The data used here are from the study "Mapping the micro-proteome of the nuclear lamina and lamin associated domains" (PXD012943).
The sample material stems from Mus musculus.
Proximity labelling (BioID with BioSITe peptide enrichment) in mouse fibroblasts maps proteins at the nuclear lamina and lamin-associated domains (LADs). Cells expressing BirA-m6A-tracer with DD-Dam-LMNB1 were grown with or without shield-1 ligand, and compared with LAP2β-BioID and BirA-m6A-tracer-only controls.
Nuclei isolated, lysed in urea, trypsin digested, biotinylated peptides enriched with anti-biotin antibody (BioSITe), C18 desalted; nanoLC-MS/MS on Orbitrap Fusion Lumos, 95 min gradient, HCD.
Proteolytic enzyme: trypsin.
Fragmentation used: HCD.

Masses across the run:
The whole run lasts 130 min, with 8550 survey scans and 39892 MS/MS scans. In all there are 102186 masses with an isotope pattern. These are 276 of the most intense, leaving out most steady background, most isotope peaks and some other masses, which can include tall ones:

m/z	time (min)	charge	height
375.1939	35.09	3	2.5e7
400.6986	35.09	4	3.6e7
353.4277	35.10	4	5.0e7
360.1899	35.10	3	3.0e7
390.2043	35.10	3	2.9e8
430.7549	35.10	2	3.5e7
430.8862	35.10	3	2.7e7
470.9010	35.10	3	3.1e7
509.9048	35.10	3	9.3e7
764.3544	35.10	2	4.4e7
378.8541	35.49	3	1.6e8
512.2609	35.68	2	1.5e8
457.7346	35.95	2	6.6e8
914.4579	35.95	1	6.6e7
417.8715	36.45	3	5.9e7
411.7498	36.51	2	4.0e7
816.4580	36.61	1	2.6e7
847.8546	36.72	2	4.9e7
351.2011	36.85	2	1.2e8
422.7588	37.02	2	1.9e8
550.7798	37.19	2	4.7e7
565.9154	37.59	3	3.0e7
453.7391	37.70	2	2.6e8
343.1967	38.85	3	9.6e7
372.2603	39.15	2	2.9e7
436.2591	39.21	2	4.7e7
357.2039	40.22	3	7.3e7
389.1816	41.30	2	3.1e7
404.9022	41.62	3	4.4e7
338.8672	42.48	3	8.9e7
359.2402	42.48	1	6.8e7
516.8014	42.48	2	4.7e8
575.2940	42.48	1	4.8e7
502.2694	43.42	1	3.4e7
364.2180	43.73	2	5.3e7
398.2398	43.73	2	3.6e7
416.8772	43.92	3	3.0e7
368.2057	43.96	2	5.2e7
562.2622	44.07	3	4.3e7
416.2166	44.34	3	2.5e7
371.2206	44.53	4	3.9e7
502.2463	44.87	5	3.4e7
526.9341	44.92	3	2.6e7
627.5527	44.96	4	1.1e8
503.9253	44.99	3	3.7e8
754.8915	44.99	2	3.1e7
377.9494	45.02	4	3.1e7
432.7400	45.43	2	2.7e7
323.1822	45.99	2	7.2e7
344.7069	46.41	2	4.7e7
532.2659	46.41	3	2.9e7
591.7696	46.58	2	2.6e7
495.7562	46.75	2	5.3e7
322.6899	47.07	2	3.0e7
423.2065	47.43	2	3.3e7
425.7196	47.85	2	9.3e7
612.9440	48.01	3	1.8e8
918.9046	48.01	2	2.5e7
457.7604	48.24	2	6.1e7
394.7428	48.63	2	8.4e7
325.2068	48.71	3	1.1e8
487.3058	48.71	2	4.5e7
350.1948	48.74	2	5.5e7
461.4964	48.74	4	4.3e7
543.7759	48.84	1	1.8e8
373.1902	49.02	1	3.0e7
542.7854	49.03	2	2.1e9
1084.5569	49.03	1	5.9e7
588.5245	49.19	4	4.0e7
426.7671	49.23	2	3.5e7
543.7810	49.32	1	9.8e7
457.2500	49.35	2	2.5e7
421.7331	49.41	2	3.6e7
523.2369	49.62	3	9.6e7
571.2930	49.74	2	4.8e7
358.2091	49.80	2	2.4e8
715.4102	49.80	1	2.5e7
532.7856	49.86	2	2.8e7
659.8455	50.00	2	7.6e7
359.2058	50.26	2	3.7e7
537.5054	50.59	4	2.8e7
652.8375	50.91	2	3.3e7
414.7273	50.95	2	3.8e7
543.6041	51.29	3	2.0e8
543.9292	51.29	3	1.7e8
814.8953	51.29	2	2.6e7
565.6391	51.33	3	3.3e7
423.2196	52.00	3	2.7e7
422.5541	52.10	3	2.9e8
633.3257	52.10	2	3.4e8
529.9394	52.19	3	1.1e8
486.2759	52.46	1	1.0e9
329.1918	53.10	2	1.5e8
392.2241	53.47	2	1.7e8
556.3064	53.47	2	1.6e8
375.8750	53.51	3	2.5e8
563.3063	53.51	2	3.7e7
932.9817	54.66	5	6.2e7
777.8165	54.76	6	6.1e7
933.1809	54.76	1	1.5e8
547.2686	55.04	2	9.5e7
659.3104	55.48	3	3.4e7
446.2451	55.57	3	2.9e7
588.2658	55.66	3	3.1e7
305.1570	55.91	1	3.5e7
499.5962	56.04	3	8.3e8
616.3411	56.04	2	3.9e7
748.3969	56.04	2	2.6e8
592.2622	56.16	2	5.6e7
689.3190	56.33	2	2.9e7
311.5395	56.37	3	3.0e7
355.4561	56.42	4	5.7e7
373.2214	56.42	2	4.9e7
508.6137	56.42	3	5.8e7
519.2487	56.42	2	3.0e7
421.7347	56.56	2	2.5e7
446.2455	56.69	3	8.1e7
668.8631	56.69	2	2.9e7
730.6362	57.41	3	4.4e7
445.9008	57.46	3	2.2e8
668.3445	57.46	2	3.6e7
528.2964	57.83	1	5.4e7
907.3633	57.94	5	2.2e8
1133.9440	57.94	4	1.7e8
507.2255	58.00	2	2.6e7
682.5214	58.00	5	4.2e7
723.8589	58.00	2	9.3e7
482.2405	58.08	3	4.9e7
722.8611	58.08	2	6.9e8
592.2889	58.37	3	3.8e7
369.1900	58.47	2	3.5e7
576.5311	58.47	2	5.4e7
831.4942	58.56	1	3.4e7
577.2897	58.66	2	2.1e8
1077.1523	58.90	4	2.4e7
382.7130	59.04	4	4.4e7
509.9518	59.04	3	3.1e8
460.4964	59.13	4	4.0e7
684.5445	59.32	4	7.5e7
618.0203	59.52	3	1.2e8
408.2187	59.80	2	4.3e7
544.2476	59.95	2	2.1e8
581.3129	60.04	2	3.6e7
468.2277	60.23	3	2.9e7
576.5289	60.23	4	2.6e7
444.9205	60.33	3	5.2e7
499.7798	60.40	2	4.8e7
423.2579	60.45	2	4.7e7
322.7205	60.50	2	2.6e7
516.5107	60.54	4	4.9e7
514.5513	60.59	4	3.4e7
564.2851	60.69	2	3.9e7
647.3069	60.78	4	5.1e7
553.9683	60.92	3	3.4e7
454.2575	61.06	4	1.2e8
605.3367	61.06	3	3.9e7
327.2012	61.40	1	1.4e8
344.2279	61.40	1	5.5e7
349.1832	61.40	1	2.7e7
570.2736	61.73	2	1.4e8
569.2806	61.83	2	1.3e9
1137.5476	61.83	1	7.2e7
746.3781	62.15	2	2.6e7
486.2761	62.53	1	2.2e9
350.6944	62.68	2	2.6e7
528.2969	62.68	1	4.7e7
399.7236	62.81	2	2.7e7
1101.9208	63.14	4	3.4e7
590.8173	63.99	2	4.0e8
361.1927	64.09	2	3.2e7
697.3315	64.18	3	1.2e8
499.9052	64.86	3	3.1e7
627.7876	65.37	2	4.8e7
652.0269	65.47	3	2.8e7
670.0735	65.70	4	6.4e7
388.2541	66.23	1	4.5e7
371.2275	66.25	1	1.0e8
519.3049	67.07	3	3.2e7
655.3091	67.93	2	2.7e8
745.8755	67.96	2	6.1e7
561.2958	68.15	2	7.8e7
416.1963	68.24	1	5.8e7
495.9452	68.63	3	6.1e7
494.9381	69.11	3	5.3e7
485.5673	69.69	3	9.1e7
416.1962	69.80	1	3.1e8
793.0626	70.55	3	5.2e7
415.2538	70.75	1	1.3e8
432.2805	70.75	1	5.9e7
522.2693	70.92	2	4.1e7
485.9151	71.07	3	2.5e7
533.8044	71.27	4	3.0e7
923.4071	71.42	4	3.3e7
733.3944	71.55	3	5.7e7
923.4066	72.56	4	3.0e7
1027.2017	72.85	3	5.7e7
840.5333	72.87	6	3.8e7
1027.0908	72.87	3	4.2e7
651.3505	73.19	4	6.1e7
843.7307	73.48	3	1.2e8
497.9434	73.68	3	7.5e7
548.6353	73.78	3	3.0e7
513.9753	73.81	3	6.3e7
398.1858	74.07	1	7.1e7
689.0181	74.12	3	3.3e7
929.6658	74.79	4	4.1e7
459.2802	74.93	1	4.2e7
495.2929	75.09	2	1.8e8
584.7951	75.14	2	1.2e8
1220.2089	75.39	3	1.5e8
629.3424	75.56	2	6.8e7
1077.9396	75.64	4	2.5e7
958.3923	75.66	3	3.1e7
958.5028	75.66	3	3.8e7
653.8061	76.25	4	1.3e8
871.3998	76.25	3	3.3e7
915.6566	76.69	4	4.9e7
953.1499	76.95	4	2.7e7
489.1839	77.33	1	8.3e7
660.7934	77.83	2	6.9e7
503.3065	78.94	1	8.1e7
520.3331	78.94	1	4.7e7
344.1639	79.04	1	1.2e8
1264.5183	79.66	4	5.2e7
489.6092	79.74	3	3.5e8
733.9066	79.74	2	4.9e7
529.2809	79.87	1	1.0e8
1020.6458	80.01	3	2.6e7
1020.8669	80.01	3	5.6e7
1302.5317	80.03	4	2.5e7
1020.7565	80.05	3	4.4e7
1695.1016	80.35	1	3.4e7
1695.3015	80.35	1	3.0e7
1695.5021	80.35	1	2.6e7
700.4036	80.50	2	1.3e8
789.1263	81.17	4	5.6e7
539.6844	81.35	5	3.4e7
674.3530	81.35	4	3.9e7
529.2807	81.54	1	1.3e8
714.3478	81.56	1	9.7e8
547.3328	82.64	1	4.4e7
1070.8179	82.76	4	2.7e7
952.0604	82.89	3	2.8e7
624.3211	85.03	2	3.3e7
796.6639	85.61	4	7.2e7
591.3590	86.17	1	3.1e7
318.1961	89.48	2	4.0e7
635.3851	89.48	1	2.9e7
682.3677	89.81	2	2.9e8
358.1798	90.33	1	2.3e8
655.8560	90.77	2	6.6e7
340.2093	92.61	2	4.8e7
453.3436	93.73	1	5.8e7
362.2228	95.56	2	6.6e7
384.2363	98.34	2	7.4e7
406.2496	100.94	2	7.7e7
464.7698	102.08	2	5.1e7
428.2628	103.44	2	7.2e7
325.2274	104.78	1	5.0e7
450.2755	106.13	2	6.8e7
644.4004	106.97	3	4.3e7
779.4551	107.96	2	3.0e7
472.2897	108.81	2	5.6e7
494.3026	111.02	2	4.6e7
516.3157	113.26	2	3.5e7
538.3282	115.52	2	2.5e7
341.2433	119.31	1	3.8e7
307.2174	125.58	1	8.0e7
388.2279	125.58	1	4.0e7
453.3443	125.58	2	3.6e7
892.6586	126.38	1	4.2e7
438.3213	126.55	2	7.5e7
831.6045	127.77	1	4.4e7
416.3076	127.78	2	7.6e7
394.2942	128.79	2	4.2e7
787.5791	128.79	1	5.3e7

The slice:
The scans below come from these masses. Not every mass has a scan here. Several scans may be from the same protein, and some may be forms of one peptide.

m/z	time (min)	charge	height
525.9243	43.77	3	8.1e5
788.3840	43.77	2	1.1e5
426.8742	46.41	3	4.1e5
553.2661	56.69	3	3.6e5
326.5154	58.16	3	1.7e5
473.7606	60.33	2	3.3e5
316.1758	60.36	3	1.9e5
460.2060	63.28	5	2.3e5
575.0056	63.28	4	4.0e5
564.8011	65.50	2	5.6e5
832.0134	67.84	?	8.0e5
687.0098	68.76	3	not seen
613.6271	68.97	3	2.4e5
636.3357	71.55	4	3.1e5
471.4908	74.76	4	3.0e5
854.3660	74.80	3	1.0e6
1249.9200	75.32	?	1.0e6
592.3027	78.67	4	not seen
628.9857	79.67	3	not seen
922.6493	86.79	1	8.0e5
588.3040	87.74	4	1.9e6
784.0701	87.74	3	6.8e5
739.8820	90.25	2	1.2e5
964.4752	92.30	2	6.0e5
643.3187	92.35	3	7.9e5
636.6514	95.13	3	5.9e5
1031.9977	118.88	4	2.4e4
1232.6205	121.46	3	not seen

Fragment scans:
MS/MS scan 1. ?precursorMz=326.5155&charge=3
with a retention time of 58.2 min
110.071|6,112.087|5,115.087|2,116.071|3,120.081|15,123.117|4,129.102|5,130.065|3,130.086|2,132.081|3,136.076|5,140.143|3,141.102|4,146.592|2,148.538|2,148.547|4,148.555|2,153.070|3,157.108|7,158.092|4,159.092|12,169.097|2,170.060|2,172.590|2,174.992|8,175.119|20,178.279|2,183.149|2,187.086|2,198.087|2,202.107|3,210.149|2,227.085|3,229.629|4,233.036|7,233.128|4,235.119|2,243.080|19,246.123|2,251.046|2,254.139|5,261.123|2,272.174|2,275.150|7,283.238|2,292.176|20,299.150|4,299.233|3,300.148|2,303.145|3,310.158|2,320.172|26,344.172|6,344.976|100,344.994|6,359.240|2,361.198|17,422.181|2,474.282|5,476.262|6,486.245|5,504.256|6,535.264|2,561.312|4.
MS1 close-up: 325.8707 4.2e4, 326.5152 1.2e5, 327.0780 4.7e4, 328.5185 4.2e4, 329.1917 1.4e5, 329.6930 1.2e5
Fragment ions:
m/z 175.119: y1 +R
m/z 361.198: y2 +W
m/z 474.282: y3 +L
m/z 561.312: y4 +S
m/z 320.172: b2 +RY
m/z 504.256: b4 +PS
m/z 157.108: y1-H2O
m/z 158.092: y1-NH3
m/z 344.172: y2-NH3
m/z 172.590: y2-NH3++
m/z 303.145: b2-NH3
m/z 486.245: b4-H2O
m/z 292.176: a2
m/z 476.262: a4
m/z 112.087: imm(R-NH3)
m/z 136.076: imm(Y)
m/z 159.092: imm(W)
Candidate: RYPSLWR
Reliability: high, 99%

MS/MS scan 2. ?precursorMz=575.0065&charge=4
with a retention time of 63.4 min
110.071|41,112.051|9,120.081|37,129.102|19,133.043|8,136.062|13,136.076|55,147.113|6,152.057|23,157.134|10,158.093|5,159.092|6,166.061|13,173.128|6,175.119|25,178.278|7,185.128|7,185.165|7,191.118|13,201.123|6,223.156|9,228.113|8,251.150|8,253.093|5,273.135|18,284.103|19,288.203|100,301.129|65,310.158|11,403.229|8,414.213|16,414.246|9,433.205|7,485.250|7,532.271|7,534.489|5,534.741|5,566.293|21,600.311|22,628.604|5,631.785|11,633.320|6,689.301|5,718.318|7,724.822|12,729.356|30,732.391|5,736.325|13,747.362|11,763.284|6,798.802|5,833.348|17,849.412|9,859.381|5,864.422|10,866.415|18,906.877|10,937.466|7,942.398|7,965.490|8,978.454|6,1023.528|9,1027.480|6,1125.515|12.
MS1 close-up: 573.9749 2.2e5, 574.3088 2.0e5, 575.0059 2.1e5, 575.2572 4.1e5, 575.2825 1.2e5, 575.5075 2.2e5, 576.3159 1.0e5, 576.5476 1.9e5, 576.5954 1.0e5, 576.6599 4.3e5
Fragment ions:
m/z 175.119: y1 +R
m/z 288.203: y2 +L
m/z 403.229: y3 +D
m/z 566.293: y4 +Y
m/z 729.356: y5 +Y
m/z 866.415: y6 +H
m/z 965.490: y7 +V
m/z 1125.515: y8 +C[+57.0215]
m/z 631.785: y9++ +H
m/z 689.301: y10++ +D
m/z 724.822: y11++ +A
m/z 833.348: y13++ +GC[+57.0215]
m/z 906.877: y14++ +F
m/z 942.398: y15++ +A
m/z 628.604: y15+++
m/z 301.129: b2 +YH
m/z 414.213: b3 +L
m/z 485.250: b4 +A
m/z 158.093: y1-NH3
m/z 273.135: a2
m/z 157.134: internal LA-CO
m/z 185.128: internal LA
m/z 223.156: internal HL-CO
m/z 251.150: internal HL
m/z 253.093: internal DH
m/z 110.071: imm(H)
m/z 120.081: imm(F)
m/z 133.043: imm(C(cam))
m/z 136.076: imm(Y)
Candidate: YHLAFGC[+57.0215]ADHC[+57.0215]VHYYDLR
Reliability: high, 99%

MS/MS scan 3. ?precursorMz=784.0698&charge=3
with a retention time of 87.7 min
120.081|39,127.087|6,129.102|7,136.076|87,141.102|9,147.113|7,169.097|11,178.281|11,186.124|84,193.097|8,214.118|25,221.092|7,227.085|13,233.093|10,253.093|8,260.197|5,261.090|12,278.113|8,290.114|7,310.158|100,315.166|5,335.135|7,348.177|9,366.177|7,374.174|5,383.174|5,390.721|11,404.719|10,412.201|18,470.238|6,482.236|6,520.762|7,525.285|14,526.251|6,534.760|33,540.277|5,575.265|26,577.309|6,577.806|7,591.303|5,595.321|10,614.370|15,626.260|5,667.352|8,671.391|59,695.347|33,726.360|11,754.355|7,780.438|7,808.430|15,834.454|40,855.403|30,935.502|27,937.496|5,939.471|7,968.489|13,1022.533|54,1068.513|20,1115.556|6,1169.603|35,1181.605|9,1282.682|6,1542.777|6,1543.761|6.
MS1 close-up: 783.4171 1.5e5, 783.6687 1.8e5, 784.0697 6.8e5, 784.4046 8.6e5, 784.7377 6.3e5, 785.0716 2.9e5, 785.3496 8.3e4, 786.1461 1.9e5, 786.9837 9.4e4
Fragment ions:
m/z 147.113: y1 +K
m/z 260.197: y2 +I
m/z 614.370: y3 +K[+226.0776]
m/z 671.391: y4 +G
m/z 834.454: y5 +Y
m/z 935.502: y6 +T
m/z 1022.533: y7 +S
m/z 1169.603: y8 +F
m/z 1282.682: y9 +I
m/z 1542.777: y11 +ME
m/z 214.118: b2 +NV
m/z 315.166: b3 +T
m/z 695.347: b6 +KDH
m/z 348.177: b6++
m/z 808.430: b7 +I
m/z 404.719: b7++
m/z 939.471: b8 +M
m/z 470.238: b8++
m/z 1068.513: b9 +E
m/z 534.760: b9++
m/z 1181.605: b10 +I
m/z 591.303: b10++
m/z 129.102: y1-H2O
m/z 540.277: b5-H2O
m/z 526.251: b9-NH3++
m/z 186.124: a2
m/z 667.352: a6
m/z 780.438: a7
m/z 193.097: internal YG-CO
m/z 221.092: internal YG
m/z 253.093: internal DH
m/z 261.090: internal ME
m/z 366.177: internal DHI
m/z 374.174: internal IME
m/z 412.201: internal GK[+226.0776]
m/z 482.236: internal TKDH
m/z 525.285: internal GK[+226.0776]I
m/z 575.265: internal YGK[+226.0776]
m/z 120.081: imm(F)
m/z 136.076: imm(Y)
Candidate: NVTKDHIMEIFSTYGK[+226.0776]IK
Reliability: fairly high, 90%

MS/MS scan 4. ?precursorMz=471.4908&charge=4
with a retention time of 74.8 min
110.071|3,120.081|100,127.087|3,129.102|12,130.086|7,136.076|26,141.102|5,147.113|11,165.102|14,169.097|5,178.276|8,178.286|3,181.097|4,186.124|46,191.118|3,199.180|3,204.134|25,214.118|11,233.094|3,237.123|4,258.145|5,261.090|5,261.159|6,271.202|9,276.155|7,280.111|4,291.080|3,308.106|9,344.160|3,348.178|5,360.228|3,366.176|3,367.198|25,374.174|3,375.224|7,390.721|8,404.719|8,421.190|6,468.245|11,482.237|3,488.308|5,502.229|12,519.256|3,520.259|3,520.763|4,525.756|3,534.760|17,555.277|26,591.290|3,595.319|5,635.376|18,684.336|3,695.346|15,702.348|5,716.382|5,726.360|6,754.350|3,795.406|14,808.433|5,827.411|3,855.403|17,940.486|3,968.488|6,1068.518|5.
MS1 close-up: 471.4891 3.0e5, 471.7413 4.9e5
Against scan 3, the neutral mass is about 467.25 Da lighter. The peaks in common include that scan's b2, b6, b6++, b7, b7++, b9, b9++ and y1. Moved by the same mass: that scan's y4 to 204.134 (y2 here), y5 to 367.198 (y3 here), y6 to 468.245 (y4 here), y7 to 555.277 (y5 here), y8 to 702.348 (y6 here).
Fragment ions:
m/z 147.113: y1 +K
m/z 204.134: y2 +G
m/z 367.198: y3 +Y
m/z 468.245: y4 +T
m/z 555.277: y5 +S
m/z 702.348: y6 +F
m/z 214.118: b2 +NV
m/z 695.346: b6
m/z 348.178: b6++
m/z 808.433: b7 +I
m/z 404.719: b7++
m/z 1068.518: b9 +ME
m/z 534.760: b9++
m/z 129.102: y1-H2O
m/z 130.086: y1-NH3
m/z 684.336: y6-H2O
m/z 525.756: b9-H2O++
m/z 186.124: a2
m/z 233.094: internal ME-CO
m/z 261.090: internal ME
m/z 261.159: internal IF
m/z 366.176: internal DHI
m/z 374.174: internal IME
m/z 482.237: internal TKDH
m/z 110.071: imm(H)
m/z 120.081: imm(F)
m/z 136.076: imm(Y)
Candidate: NVTKDHIMEIFSTYGK
Reliability: high, 99%

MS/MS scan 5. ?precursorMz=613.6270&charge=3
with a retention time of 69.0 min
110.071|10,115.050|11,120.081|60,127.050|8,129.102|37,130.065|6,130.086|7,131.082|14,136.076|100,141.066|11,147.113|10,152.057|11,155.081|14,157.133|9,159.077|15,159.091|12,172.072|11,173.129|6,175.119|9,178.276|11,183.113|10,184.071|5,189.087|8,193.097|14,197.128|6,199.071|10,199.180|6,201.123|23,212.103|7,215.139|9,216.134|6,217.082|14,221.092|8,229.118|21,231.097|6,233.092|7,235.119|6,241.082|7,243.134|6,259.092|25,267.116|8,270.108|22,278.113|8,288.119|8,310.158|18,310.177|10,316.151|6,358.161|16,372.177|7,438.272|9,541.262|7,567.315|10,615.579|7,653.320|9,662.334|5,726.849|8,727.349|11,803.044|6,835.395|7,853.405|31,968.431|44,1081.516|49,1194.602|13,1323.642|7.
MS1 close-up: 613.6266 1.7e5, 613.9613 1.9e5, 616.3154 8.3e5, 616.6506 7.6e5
Fragment ions:
m/z 147.113: y1 +K
m/z 310.177: y2 +Y
m/z 438.272: y3 +K
m/z 567.315: y4 +E
m/z 853.405: y7 +GND
m/z 968.431: y8 +D
m/z 1081.516: y9 +L
m/z 541.262: y9++
m/z 1194.602: y10 +I
m/z 1323.642: y11 +E
m/z 726.849: y12++ +E
m/z 159.077: b2 +AS
m/z 288.119: b3 +E
m/z 129.102: y1-H2O
m/z 130.086: y1-NH3
m/z 835.395: y7-H2O
m/z 653.320: y11-H2O++
m/z 141.066: b2-H2O
m/z 270.108: b3-H2O
m/z 131.082: a2
m/z 172.072: internal GN
m/z 189.087: internal SE-CO
m/z 199.071: internal SE-H2O
m/z 201.123: internal EV-CO
m/z 215.139: internal EI-CO
m/z 217.082: internal SE
m/z 229.118: internal EV
m/z 231.097: internal EE-CO
m/z 241.082: internal EE-H2O
m/z 243.134: internal EI
m/z 259.092: internal EE
m/z 316.151: internal SEV
m/z 358.161: internal EVE
m/z 372.177: internal EEI
m/z 136.076: imm(Y)
m/z 727.349: y12++ isotope
Candidate: ASEVEEILDGNDEKYK
Reliability: high, 99%

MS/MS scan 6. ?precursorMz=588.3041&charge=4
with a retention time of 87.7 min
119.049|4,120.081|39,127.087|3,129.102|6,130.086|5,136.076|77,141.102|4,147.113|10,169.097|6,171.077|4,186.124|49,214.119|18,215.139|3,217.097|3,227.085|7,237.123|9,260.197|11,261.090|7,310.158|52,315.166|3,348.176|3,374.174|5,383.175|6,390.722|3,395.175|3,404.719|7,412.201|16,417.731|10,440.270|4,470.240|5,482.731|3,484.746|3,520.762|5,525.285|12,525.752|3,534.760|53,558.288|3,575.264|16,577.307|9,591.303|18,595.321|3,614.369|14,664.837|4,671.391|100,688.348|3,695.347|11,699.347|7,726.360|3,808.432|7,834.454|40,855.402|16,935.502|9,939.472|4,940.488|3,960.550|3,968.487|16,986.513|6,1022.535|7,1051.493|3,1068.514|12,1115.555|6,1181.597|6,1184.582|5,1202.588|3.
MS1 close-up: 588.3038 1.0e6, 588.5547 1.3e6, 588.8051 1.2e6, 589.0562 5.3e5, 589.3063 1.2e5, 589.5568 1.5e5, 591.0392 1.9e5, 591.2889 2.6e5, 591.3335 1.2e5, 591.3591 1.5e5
Same neutral mass as scan 3, at another charge and at about the same time. The peaks in common include that scan's b10++, y1, y2, y3, y4, y5, y6 and y7.
Fragment ions:
m/z 147.113: y1 +K
m/z 260.197: y2 +I
m/z 614.369: y3 +K[+226.0776]
m/z 671.391: y4 +G
m/z 834.454: y5 +Y
m/z 417.731: y5++
m/z 935.502: y6 +T
m/z 1022.535: y7 +S
m/z 214.119: b2 +NV
m/z 315.166: b3 +T
m/z 558.288: b5 +KD
m/z 695.347: b6 +H
m/z 348.176: b6++
m/z 808.432: b7 +I
m/z 404.719: b7++
m/z 939.472: b8 +M
m/z 470.240: b8++
m/z 1068.514: b9 +E
m/z 534.760: b9++
m/z 1181.597: b10 +I
m/z 591.303: b10++
m/z 664.837: b11++ +F
m/z 129.102: y1-H2O
m/z 130.086: y1-NH3
m/z 1051.493: b9-NH3
m/z 525.752: b9-H2O++
m/z 699.347: b12-H2O++
m/z 186.124: a2
m/z 261.090: internal ME
m/z 374.174: internal IME
m/z 412.201: internal GK[+226.0776]
m/z 525.285: internal GK[+226.0776]I
m/z 575.264: internal YGK[+226.0776]
m/z 688.348: internal YGK[+226.0776]I
m/z 120.081: imm(F)
m/z 136.076: imm(Y)
Candidate: NVTKDHIMEIFSTYGK[+226.0776]IK
Reliability: fairly high, 90%

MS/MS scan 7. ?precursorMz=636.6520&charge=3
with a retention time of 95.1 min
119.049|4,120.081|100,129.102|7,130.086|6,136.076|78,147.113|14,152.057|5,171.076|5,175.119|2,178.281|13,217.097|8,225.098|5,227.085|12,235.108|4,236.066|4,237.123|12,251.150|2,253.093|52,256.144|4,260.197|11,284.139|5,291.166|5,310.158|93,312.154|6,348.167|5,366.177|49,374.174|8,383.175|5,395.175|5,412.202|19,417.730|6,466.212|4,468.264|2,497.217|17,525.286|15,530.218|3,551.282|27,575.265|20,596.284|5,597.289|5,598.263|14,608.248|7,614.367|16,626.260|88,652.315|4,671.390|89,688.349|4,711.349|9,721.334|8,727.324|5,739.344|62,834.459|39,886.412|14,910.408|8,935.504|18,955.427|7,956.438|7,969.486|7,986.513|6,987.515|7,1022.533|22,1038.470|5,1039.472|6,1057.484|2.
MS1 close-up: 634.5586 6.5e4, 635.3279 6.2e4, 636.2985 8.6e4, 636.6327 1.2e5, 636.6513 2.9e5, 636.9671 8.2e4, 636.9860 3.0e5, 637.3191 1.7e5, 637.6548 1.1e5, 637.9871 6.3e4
Compared with scan 6, the neutral mass is about 442.25 Da lighter. Recurring here: scan 6's y1, y2, y3, y4, y5, y5++, y6 and y7. Moved by the same mass: scan 6's b6 to 253.093 (b2 here), b7 to 366.177 (b3 here), b8 to 497.217 (b4 here), b9 to 626.260 (b5 here), b10 to 739.344 (b6 here).
Fragment ions:
m/z 147.113: y1 +K
m/z 260.197: y2 +I
m/z 614.367: y3 +K[+226.0776]
m/z 671.390: y4 +G
m/z 834.459: y5 +Y
m/z 417.730: y5++
m/z 935.504: y6 +T
m/z 1022.533: y7 +S
m/z 253.093: b2 +DH
m/z 366.177: b3 +I
m/z 497.217: b4 +M
m/z 626.260: b5 +E
m/z 739.344: b6 +I
m/z 886.412: b7 +F
m/z 129.102: y1-H2O
m/z 130.086: y1-NH3
m/z 348.167: b3-H2O
m/z 608.248: b5-H2O
m/z 721.334: b6-H2O
m/z 955.427: b8-H2O
m/z 225.098: a2
m/z 598.263: a5
m/z 711.349: a6
m/z 217.097: internal FS-H2O
m/z 235.108: internal FS
m/z 251.150: internal HI
m/z 374.174: internal IME
m/z 412.202: internal GK[+226.0776]
m/z 468.264: internal K[+226.0776]I
m/z 525.286: internal GK[+226.0776]I
m/z 575.265: internal YGK[+226.0776]
m/z 688.349: internal YGK[+226.0776]I
m/z 120.081: imm(F)
m/z 136.076: imm(Y)
m/z 956.438: b8-H2O isotope
Candidate: DHIMEIFSTYGK[+226.0776]IK
Reliability: fairly high, 90%

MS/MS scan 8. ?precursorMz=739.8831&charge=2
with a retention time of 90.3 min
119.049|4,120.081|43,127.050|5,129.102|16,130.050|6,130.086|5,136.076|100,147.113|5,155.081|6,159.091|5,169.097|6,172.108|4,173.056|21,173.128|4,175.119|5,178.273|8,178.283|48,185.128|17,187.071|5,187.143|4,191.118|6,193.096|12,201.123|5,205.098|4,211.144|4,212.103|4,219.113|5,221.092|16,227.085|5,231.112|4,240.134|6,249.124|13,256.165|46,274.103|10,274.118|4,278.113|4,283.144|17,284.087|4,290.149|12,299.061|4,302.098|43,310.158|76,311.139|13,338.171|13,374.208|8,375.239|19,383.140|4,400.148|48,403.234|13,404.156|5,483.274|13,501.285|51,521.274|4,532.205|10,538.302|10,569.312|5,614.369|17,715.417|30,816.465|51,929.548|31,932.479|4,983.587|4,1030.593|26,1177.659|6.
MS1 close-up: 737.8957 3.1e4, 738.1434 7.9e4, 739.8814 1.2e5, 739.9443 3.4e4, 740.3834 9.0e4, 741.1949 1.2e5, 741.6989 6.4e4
Fragment ions:
m/z 147.113: y1 +K
m/z 501.285: y2 +K[+226.0776]
m/z 614.369: y3 +L
m/z 715.417: y4 +T
m/z 816.465: y5 +T
m/z 929.548: y6 +L
m/z 1030.593: y7 +T
m/z 1177.659: y8 +F
m/z 173.056: b2 +DG
m/z 302.098: b3 +E
m/z 129.102: y1-H2O
m/z 130.086: y1-NH3
m/z 483.274: y2-H2O
m/z 284.087: b3-H2O
m/z 532.205: b5-H2O
m/z 274.103: a3
m/z 569.312: internal TLK[+226.0776]
m/z 120.081: imm(F)
Candidate: DGEFTLTTLK[+226.0776]K
Reliability: fairly high, 90%

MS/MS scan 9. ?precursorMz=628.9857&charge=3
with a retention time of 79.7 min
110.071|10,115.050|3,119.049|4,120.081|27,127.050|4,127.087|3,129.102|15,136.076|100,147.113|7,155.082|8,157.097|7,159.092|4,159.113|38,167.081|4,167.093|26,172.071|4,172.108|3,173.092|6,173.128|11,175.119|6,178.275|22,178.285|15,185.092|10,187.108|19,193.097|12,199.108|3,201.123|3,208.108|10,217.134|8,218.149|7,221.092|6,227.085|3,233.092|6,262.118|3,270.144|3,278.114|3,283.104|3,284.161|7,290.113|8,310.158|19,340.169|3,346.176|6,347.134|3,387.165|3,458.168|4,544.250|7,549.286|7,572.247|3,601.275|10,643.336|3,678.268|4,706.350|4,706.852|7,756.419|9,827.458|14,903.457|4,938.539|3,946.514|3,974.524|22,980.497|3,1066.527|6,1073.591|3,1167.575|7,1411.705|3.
Fragment ions:
m/z 147.113: y1 +K
m/z 218.149: y2 +A
m/z 549.286: y5 +TTE
m/z 903.457: y6 +K[+226.0776]
m/z 1066.527: y7 +Y
m/z 1167.575: y8 +T
m/z 1411.705: y10 +PF
m/z 706.350: y10++
m/z 187.108: b2 +SV
m/z 129.102: y1-H2O
m/z 201.123: y2-NH3
m/z 159.113: a2
m/z 346.176: internal TPF
m/z 120.081: imm(F)
m/z 136.076: imm(Y)
Candidate: SVSVTPFTYK[+226.0776]TTEAK
Reliability: medium, 75%

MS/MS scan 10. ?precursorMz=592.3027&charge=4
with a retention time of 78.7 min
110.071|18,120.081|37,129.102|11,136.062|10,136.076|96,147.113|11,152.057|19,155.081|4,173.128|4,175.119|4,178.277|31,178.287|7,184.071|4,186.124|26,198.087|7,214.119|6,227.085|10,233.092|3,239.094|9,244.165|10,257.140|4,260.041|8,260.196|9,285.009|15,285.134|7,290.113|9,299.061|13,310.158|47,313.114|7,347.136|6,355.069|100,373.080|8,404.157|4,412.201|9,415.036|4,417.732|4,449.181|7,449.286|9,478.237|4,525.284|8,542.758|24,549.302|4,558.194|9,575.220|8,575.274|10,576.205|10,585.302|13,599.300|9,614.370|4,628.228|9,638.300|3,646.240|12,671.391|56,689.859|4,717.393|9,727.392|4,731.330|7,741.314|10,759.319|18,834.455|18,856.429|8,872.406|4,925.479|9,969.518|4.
Compared with scan 3, this peptide measures about 15.99 Da heavier. The peaks in common include scan 3's b2, y1, y2, y3, y4 and y5. Moved by the same mass, divided by the ion's charge: scan 3's b8++ to 478.237, b9++ to 542.758, b10++ to 599.300.
Fragment ions:
m/z 147.113: y1 +K
m/z 260.196: y2 +I
m/z 614.370: y3 +K[+226.0776]
m/z 671.391: y4 +G
m/z 834.455: y5 +Y
m/z 417.732: y5++
m/z 585.302: y8++ +FST
m/z 214.119: b2 +NV
m/z 478.237: b8++
m/z 542.758: b9++ +E
m/z 599.300: b10++ +I
m/z 129.102: y1-H2O
m/z 186.124: a2
m/z 525.284: internal GK[+226.0776]I
m/z 110.071: imm(H)
m/z 120.081: imm(F)
m/z 136.076: imm(Y)
Candidate: NVTKDHIM[+15.9949]EIFSTYGK[+226.0776]IK
Reliability: fairly high, 90%

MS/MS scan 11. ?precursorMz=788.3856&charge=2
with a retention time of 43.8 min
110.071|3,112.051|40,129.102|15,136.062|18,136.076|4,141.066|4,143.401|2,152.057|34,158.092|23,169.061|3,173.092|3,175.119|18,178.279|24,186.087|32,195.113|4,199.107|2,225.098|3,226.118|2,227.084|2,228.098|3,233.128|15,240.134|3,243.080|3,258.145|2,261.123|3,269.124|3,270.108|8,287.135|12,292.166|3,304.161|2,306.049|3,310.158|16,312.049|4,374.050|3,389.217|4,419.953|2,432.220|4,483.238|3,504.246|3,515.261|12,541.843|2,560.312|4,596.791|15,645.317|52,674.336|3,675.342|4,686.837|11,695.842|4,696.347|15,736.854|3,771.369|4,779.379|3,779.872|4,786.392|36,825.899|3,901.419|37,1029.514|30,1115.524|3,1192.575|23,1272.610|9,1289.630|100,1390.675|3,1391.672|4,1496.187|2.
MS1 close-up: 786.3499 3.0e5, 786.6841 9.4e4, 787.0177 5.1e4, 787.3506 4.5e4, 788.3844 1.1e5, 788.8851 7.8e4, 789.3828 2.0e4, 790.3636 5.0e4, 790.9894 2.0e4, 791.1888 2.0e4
Fragment ions:
m/z 175.119: y1 +R
m/z 304.161: y2 +E
m/z 432.220: y3 +Q
m/z 786.392: y4 +K[+226.0776]
m/z 901.419: y5 +D
m/z 1029.514: y6 +K
m/z 515.261: y6++
m/z 1192.575: y7 +Y
m/z 596.791: y7++
m/z 1289.630: y8 +P
m/z 645.317: y8++
m/z 1390.675: y9 +T
m/z 695.842: y9++
m/z 186.087: b2 +NA
m/z 287.135: b3 +T
m/z 675.342: b6 +PYK
m/z 1272.610: b9 +DK[+226.0776]Q
m/z 686.837: y9-H2O++
m/z 169.061: b2-NH3
m/z 269.124: b3-H2O
m/z 270.108: b3-NH3
m/z 158.092: a2
m/z 779.379: precursor-H2O++
m/z 779.872: precursor-NH3++
m/z 173.092: internal AT
m/z 199.107: internal TP
m/z 233.128: internal PY-CO
m/z 261.123: internal PY
m/z 292.166: internal YK
m/z 389.217: internal PYK
m/z 483.238: internal K[+226.0776]Q
m/z 504.246: internal PYKD
m/z 136.076: imm(Y)
m/z 1391.672: y9 isotope
Candidate: NATPYKDK[+226.0776]QER
Reliability: fairly high, 85%

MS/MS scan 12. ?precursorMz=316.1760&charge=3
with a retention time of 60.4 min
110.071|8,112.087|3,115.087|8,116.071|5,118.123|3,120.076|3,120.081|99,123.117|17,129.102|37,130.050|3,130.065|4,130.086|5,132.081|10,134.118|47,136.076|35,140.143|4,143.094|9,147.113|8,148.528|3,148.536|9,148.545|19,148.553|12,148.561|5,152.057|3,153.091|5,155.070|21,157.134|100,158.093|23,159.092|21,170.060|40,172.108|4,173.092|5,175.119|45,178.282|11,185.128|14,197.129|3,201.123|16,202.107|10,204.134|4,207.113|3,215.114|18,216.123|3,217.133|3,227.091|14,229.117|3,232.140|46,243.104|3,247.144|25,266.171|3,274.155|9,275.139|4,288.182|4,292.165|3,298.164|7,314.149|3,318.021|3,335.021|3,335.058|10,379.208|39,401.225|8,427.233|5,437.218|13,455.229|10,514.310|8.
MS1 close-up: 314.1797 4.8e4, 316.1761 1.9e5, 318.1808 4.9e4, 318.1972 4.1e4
Fragment ions:
m/z 175.119: y1 +R
m/z 232.140: y2 +G
m/z 379.208: y3 +F
m/z 292.165: b2 +KY
m/z 455.229: b3 +Y
m/z 158.093: y1-NH3
m/z 215.114: y2-NH3
m/z 274.155: b2-H2O
m/z 275.139: b2-NH3
m/z 437.218: b3-H2O
m/z 427.233: a3
m/z 112.087: imm(R-NH3)
m/z 120.081: imm(F)
m/z 136.076: imm(Y)
Candidate: KYYLFGR
Reliability: high, 98%

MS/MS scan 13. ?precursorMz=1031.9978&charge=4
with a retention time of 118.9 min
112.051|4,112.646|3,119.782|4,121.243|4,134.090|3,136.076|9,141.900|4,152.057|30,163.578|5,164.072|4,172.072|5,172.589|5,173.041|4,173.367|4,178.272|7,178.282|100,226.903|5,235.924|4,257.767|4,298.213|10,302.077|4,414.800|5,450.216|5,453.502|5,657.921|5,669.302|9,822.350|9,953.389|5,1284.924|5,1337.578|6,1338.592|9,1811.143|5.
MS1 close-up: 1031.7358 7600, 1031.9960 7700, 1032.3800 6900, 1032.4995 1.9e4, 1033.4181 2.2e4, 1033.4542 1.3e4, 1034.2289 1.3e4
Fragment ions:
m/z 450.216: y4
m/z 822.350: y8
m/z 953.389: y9 +M
m/z 1337.578: y13
m/z 669.302: y13++
m/z 298.213: b3 +ALL
m/z 136.076: imm(Y)
m/z 1338.592: y13 isotope
Candidate: ALLYLPIAPEVEDPEENPYGPPPDAVPSSLMDEGASSEK via the M+1 peak
Reliability: low, 60%

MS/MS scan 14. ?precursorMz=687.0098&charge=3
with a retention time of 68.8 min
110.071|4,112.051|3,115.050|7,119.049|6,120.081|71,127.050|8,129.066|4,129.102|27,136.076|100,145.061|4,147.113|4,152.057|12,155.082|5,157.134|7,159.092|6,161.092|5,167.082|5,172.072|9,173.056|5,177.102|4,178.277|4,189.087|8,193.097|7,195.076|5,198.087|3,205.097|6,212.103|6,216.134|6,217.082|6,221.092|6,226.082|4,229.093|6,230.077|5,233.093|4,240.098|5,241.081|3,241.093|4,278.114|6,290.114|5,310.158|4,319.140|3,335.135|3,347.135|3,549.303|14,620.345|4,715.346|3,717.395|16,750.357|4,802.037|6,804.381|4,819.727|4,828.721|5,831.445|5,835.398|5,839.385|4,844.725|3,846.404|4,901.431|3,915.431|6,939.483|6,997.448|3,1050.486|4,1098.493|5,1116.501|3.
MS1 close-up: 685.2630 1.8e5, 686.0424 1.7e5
Fragment ions:
m/z 147.113: y1 +K
m/z 549.303: y5
m/z 620.345: y6 +A
m/z 717.395: y7 +P
m/z 831.445: y8 +N
m/z 217.082: b2 +SE
m/z 804.381: b16++
m/z 129.102: y1-H2O
m/z 839.385: b17-NH3++
m/z 189.087: a2
m/z 120.081: imm(F)
Candidate: SEFKGFGTSSSLNPAPSAFK
Reliability: fairly high, 90%

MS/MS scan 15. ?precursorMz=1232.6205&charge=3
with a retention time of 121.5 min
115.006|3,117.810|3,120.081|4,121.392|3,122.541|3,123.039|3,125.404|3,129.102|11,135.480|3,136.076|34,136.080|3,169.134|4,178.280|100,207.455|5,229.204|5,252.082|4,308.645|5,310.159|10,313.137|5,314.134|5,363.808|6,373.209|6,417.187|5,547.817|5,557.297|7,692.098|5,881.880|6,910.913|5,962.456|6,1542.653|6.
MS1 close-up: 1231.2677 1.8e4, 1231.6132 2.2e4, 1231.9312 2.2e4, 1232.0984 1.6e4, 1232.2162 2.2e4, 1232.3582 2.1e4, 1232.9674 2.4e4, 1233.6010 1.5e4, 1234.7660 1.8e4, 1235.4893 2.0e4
Fragment ions: nothing assigned
Candidate: no confident match

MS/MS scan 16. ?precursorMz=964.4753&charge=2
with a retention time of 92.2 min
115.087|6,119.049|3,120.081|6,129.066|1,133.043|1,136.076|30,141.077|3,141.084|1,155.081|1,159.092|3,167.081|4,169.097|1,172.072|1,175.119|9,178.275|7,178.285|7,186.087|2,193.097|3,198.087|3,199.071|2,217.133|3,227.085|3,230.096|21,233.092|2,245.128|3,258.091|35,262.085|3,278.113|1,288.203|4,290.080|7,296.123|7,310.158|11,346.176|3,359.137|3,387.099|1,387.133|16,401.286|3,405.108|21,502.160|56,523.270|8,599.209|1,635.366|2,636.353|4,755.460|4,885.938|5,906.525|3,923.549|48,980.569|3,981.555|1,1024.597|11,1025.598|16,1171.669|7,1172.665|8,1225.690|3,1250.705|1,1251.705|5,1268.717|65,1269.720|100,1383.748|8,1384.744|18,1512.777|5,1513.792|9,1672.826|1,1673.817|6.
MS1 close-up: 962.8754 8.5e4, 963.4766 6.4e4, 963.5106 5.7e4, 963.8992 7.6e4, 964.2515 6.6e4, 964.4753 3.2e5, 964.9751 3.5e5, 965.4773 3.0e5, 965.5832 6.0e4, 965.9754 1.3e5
Fragment ions:
m/z 175.119: y1 +R
m/z 288.203: y2 +L
m/z 401.286: y3 +I
m/z 755.460: y4 +K[+226.0776]
m/z 923.549: y6 +PA
m/z 1024.597: y7 +T
m/z 1171.669: y8 +F
m/z 1268.717: y9 +P
m/z 1383.748: y10 +D
m/z 1512.777: y11 +E
m/z 1672.826: y12 +C[+57.0215]
m/z 906.525: y6-NH3
m/z 1250.705: y9-H2O
m/z 346.176: internal PFT
m/z 387.099: internal C[+57.0215]ED-H2O
m/z 387.133: internal PC[+57.0215]E
m/z 405.108: internal C[+57.0215]ED
m/z 502.160: internal PC[+57.0215]ED
m/z 523.270: internal PAK[+226.0776]
m/z 599.209: internal PC[+57.0215]EDP
m/z 636.353: internal PAK[+226.0776]I
m/z 120.081: imm(F)
m/z 133.043: imm(C(cam))
m/z 1172.665: y8 isotope
m/z 1269.720: y9 isotope
m/z 1513.792: y11 isotope
Candidate: SAPC[+57.0215]EDPFTPAK[+226.0776]ILR
Reliability: fairly high, 90%

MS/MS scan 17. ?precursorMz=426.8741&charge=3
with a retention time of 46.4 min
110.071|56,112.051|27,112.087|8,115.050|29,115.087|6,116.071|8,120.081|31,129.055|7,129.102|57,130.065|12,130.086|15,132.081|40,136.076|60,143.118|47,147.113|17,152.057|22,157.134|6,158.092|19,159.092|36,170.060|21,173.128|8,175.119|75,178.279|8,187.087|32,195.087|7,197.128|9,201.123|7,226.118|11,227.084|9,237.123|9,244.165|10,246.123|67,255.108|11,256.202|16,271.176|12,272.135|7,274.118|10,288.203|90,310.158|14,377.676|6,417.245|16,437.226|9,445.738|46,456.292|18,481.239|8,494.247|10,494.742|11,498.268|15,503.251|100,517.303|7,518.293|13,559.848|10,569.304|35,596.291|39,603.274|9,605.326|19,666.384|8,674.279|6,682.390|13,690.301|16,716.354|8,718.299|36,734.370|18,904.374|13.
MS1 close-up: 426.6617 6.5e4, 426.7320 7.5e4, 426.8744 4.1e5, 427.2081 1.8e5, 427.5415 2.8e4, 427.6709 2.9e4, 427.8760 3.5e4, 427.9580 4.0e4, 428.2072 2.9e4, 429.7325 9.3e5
Fragment ions:
m/z 175.119: y1 +R
m/z 288.203: y2 +I
m/z 417.245: y3 +E
m/z 518.293: y4 +T
m/z 605.326: y5 +S
m/z 734.370: y6 +E
m/z 445.738: y7++ +R
m/z 503.251: y8++ +D
m/z 596.291: y9++ +W
m/z 274.118: b2 +SW
m/z 158.092: y1-NH3
m/z 271.176: y2-NH3
m/z 716.354: y6-H2O
m/z 437.226: y7-NH3++
m/z 494.247: y8-H2O++
m/z 494.742: y8-NH3++
m/z 246.123: a2
m/z 272.135: internal DR
m/z 112.087: imm(R-NH3)
m/z 159.092: imm(W)
Candidate: SWDRESTEIR
Reliability: high, 99%

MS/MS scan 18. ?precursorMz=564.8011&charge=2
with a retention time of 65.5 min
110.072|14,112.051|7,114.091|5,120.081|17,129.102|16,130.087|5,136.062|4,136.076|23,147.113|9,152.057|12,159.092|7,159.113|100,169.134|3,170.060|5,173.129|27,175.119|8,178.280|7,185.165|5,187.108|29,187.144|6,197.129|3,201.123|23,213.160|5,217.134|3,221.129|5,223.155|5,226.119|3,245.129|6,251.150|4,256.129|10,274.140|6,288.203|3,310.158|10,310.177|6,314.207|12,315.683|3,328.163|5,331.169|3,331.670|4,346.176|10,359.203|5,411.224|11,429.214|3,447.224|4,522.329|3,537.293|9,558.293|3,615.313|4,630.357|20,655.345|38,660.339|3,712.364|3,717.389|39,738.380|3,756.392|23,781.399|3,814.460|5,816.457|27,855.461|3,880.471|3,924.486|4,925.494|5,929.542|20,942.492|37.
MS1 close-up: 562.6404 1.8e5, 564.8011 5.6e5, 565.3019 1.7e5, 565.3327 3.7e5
Fragment ions:
m/z 147.113: y1 +K
m/z 310.177: y2 +Y
m/z 411.224: y3 +T
m/z 558.293: y4 +F
m/z 655.345: y5 +P
m/z 756.392: y6 +T
m/z 855.461: y7 +V
m/z 942.492: y8 +S
m/z 187.108: b2 +SV
m/z 274.140: b3 +S
m/z 129.102: y1-H2O
m/z 130.087: y1-NH3
m/z 738.380: y6-H2O
m/z 924.486: y8-H2O
m/z 256.129: b3-H2O
m/z 159.113: a2
m/z 173.129: internal VT-CO
m/z 201.123: internal VT
m/z 217.134: internal PF-CO
m/z 245.129: internal PF
m/z 328.163: internal TPF-H2O
m/z 346.176: internal TPF
m/z 447.224: internal TPFT
m/z 120.081: imm(F)
m/z 136.076: imm(Y)
Candidate: SVSVTPFTYK
Reliability: high, 99%

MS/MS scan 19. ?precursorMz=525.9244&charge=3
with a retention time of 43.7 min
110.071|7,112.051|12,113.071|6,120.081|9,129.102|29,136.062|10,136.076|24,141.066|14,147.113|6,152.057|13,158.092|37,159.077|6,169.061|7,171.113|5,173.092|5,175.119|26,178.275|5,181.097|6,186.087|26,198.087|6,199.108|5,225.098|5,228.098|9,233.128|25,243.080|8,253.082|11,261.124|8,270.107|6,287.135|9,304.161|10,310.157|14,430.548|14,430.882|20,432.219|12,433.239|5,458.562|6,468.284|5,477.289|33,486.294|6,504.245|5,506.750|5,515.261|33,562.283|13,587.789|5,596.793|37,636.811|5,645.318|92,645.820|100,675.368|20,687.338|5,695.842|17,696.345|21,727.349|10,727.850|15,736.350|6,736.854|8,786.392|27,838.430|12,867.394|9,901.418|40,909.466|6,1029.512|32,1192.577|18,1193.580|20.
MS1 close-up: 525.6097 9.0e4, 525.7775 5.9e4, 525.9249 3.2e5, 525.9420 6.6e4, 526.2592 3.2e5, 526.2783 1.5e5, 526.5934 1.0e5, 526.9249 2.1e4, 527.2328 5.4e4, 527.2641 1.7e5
Same neutral mass as scan 11, at another charge and at about the same time. Shared peaks include that scan's y4, y5, y6, y6++, y7, y7++, y8++ and y9++.
Fragment ions:
m/z 175.119: y1 +R
m/z 304.161: y2 +E
m/z 432.219: y3 +Q
m/z 786.392: y4 +K[+226.0776]
m/z 901.418: y5 +D
m/z 1029.512: y6 +K
m/z 515.261: y6++
m/z 1192.577: y7 +Y
m/z 596.793: y7++
m/z 645.318: y8++ +P
m/z 430.548: y8+++
m/z 695.842: y9++ +T
m/z 186.087: b2 +NA
m/z 287.135: b3 +T
m/z 636.811: b9++
m/z 506.750: y6-NH3++
m/z 587.789: y7-H2O++
m/z 169.061: b2-NH3
m/z 270.107: b3-NH3
m/z 158.092: a2
m/z 171.113: internal TP-CO
m/z 173.092: internal AT
m/z 181.097: internal TP-H2O
m/z 199.108: internal TP
m/z 233.128: internal PY-CO
m/z 261.124: internal PY
m/z 504.245: internal PYKD
m/z 136.076: imm(Y)
m/z 430.882: y8+++ isotope
m/z 645.820: y8++ isotope
m/z 696.345: y9++ isotope
m/z 1193.580: y7 isotope
Candidate: NATPYKDK[+226.0776]QER
Reliability: fairly high, 90%

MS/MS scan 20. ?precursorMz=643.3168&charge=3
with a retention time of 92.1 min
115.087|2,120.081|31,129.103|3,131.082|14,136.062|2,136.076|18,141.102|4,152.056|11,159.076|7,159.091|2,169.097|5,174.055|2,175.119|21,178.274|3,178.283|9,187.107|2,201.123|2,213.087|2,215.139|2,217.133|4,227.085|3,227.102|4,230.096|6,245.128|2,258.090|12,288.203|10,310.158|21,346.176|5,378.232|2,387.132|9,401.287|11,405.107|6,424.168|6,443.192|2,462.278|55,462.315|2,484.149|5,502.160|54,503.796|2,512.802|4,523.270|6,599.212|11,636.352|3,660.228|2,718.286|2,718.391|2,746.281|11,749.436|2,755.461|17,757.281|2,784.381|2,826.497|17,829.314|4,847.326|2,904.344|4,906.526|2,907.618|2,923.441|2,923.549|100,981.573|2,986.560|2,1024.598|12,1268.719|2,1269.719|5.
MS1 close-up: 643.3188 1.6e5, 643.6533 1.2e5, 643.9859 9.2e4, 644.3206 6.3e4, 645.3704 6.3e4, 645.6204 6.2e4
Same neutral mass as scan 16, at another charge and at about the same time. Recurring here: scan 16's y1, y2, y3, y4, y6, y7 and y9.
Fragment ions:
m/z 175.119: y1 +R
m/z 288.203: y2 +L
m/z 401.287: y3 +I
m/z 755.461: y4 +K[+226.0776]
m/z 378.232: y4++
m/z 826.497: y5 +A
m/z 923.549: y6 +P
m/z 462.278: y6++
m/z 1024.598: y7 +T
m/z 512.802: y7++
m/z 1268.719: y9 +PF
m/z 159.076: b2 +SA
m/z 660.228: b6
m/z 757.281: b7 +P
m/z 904.344: b8 +F
m/z 906.526: y6-NH3
m/z 503.796: y7-H2O++
m/z 131.082: a2
m/z 141.102: internal AP-CO
m/z 169.097: internal AP
m/z 213.087: internal DP
m/z 217.133: internal PF-CO
m/z 230.096: internal PC[+57.0215]-CO
m/z 245.128: internal PF
m/z 258.090: internal PC[+57.0215]
m/z 346.176: internal PFT
m/z 387.132: internal PC[+57.0215]E
m/z 405.107: internal C[+57.0215]ED
m/z 502.160: internal PC[+57.0215]ED
m/z 523.270: internal PAK[+226.0776]
m/z 599.212: internal PC[+57.0215]EDP
m/z 636.352: internal PAK[+226.0776]I
m/z 746.281: internal PC[+57.0215]EDPF
m/z 749.436: internal PAK[+226.0776]IL
m/z 120.081: imm(F)
Candidate: SAPC[+57.0215]EDPFTPAK[+226.0776]ILR
Reliability: fairly high, 90%

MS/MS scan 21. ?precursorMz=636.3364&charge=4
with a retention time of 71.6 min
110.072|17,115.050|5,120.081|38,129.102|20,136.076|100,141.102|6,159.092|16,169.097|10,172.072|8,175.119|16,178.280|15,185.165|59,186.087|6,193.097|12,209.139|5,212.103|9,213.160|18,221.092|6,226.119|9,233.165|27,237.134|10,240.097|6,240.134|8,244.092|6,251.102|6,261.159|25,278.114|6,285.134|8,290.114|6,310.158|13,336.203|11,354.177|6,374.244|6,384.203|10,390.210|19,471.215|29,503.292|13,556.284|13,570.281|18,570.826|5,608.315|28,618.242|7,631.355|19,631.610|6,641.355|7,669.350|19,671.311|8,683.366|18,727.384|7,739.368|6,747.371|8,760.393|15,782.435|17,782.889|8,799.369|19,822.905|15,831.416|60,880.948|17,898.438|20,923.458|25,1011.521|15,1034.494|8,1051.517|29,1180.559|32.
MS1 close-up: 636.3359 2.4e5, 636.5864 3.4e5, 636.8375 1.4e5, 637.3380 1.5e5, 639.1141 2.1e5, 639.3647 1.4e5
Fragment ions:
m/z 175.119: y1 +R
m/z 390.210: y3 +SQ
m/z 503.292: y4 +L
m/z 631.355: y5 +Q
m/z 760.393: y6 +E
m/z 923.458: y7 +Y
m/z 1051.517: y8 +Q
m/z 1180.559: y9 +E
m/z 747.371: y12++ +ANK
m/z 782.889: y13++ +A
m/z 831.416: y14++ +P
m/z 880.948: y15++ +V
m/z 213.160: b2 +VI
m/z 683.366: b5 +WFH
m/z 782.435: b6 +V
m/z 1034.494: y8-NH3
m/z 822.905: y14-NH3++
m/z 1011.521: b17-H2O++
m/z 185.165: a2
m/z 141.102: internal PA-CO
m/z 169.097: internal PA
m/z 186.087: internal AN
m/z 209.139: internal HV-CO
m/z 237.134: internal HV
m/z 240.134: internal PAA
m/z 285.134: internal FH
m/z 336.203: internal HVV
m/z 354.177: internal PAAN
m/z 384.203: internal FHV
m/z 471.215: internal WFH
m/z 570.281: internal WFHV
m/z 110.072: imm(H)
m/z 120.081: imm(F)
m/z 136.076: imm(Y)
m/z 159.092: imm(W)
Candidate: VIWFHVVPAANKEQYEQLSQR
Reliability: high, 99%

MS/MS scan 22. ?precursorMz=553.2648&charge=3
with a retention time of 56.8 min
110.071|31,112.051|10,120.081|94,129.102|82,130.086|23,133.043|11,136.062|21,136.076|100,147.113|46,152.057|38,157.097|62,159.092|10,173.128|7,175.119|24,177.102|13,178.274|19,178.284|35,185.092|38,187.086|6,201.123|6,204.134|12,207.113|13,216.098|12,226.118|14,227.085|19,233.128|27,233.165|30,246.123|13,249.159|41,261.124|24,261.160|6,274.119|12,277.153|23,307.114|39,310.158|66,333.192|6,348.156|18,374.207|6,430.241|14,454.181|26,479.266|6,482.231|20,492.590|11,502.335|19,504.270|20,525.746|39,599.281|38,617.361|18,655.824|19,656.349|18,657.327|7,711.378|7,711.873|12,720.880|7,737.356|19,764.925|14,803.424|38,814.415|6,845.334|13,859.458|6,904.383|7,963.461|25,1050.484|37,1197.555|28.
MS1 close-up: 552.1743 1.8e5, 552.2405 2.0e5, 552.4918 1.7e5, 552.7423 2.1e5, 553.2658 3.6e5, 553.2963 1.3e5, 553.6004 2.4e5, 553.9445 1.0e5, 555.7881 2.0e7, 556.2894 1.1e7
Fragment ions:
m/z 147.113: y1 +K
m/z 502.335: y4 +KQV
m/z 617.361: y5 +D
m/z 803.424: y7 +GE
m/z 963.461: y8 +C[+57.0215]
m/z 482.231: y8++
m/z 1050.484: y9 +S
m/z 525.746: y9++
m/z 1197.555: y10 +F
m/z 599.281: y10++
m/z 655.824: y11++ +L
m/z 737.356: y12++ +Y
m/z 185.092: b2 +SP
m/z 348.156: b3 +Y
m/z 129.102: y1-H2O
m/z 130.086: y1-NH3
m/z 157.097: a2
m/z 233.128: internal PY-CO
m/z 233.165: internal LF-CO
m/z 249.159: internal YL-CO
m/z 261.124: internal PY
m/z 261.160: internal LF
m/z 277.153: internal YL
m/z 374.207: internal PYL
m/z 120.081: imm(F)
m/z 133.043: imm(C(cam))
m/z 136.076: imm(Y)
Candidate: SPYLFSC[+57.0215]GEDKQVK
Reliability: fairly high, 90%

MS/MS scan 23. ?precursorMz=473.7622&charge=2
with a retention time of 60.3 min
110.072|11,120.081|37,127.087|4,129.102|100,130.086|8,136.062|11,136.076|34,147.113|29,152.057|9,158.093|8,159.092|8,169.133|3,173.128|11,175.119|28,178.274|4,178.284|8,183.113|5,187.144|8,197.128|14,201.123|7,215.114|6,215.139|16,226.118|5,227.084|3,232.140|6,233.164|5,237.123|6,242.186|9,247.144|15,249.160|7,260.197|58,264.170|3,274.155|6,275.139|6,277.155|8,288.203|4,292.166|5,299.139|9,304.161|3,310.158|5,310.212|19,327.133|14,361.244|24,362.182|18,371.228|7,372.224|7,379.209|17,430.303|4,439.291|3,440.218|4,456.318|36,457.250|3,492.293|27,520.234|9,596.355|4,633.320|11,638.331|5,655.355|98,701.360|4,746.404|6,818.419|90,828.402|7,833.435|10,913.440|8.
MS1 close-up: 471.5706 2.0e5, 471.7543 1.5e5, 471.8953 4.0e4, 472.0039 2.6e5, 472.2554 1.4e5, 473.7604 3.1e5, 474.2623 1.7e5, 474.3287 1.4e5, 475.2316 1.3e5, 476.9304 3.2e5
The same neutral mass as scan 12, in a different charge state and at about the same time. Recurring here: scan 12's b2, y1, y2 and y3.
Fragment ions:
m/z 175.119: y1 +R
m/z 232.140: y2 +G
m/z 379.209: y3 +F
m/z 492.293: y4 +L
m/z 655.355: y5 +Y
m/z 818.419: y6 +Y
m/z 292.166: b2 +KY
m/z 158.093: y1-NH3
m/z 215.114: y2-NH3
m/z 362.182: y3-NH3
m/z 638.331: y5-NH3
m/z 274.155: b2-H2O
m/z 275.139: b2-NH3
m/z 264.170: a2
m/z 249.160: internal YL-CO
m/z 277.155: internal YL
m/z 299.139: internal YY-CO
m/z 327.133: internal YY
m/z 440.218: internal YYL
m/z 120.081: imm(F)
m/z 136.076: imm(Y)
Candidate: KYYLFGR
Reliability: high, 99%

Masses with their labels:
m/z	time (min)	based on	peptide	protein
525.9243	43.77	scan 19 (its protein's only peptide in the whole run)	NATPYKDK[+226.0776]QER	Lbr (rests on one peptide)
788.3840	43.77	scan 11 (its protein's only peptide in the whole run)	NATPYKDK[+226.0776]QER	Lbr (rests on one peptide)
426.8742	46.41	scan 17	SWDRESTEIR	Hells
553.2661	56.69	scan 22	SPYLFSC[+57.0215]GEDKQVK	Plrg1
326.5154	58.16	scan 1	RYPSLWR	Smarcb1
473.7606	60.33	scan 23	KYYLFGR	Ppp1r8
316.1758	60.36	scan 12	KYYLFGR	Ppp1r8
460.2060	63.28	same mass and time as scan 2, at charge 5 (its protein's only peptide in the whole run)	YHLAFGC[+57.0215]ADHC[+57.0215]VHYYDLR	Cop1 (rests on one peptide)
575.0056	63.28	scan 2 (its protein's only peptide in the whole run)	YHLAFGC[+57.0215]ADHC[+57.0215]VHYYDLR	Cop1 (rests on one peptide)
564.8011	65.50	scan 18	SVSVTPFTYK	Nup153
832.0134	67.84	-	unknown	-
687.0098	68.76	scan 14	SEFKGFGTSSSLNPAPSAFK	Nup153
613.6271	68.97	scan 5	ASEVEEILDGNDEKYK	Smarcb1
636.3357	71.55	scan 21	VIWFHVVPAANKEQYEQLSQR	Pard3
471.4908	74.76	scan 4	NVTKDHIMEIFSTYGK	Rnps1
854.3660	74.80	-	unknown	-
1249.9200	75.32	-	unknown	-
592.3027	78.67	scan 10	NVTKDHIM[+15.9949]EIFSTYGK[+226.0776]IK	Rnps1
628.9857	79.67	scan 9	SVSVTPFTYK[+226.0776]TTEAK (uncertain)	Nup153, if the peptide is right
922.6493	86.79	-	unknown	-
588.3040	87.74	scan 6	NVTKDHIMEIFSTYGK[+226.0776]IK	Rnps1
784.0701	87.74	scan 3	NVTKDHIMEIFSTYGK[+226.0776]IK	Rnps1
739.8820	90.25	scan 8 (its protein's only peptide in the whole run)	DGEFTLTTLK[+226.0776]K	Pakap (rests on one peptide)
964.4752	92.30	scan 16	SAPC[+57.0215]EDPFTPAK[+226.0776]ILR	Nup153
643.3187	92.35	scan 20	SAPC[+57.0215]EDPFTPAK[+226.0776]ILR	Nup153
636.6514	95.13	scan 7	DHIMEIFSTYGK[+226.0776]IK	Rnps1
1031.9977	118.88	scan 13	ALLYLPIAPEVEDPEENPYGPPPDAVPSSLMDEGASSEK via the M+1 peak (uncertain)	Rbbp5, if the peptide is right
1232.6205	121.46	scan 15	unknown	-

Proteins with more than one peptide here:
- Scans 1 and 5: 2 peptides of SWI/SNF-related matrix-associated actin-dependent regulator of chromatin subfamily B member 1 (Smarcb1, Q9Z0H3). These scans cover residues 46-52 and 93-108 of its 385 residues.
- Scans 3, 4, 6, 7 and 10: 3 peptides of RNA-binding protein with serine-rich domain 1 (Rnps1, Q99M28). These scans cover residues 171-188 of its 305 residues.
- Scans 14, 16, 18 and 20: 3 peptides of Nuclear pore complex protein Nup153 (Nup153, E9Q3G8). These scans cover residues 586-600, 874-893 and 1046-1055 of its 1462 residues. Scan 9 may belong here too.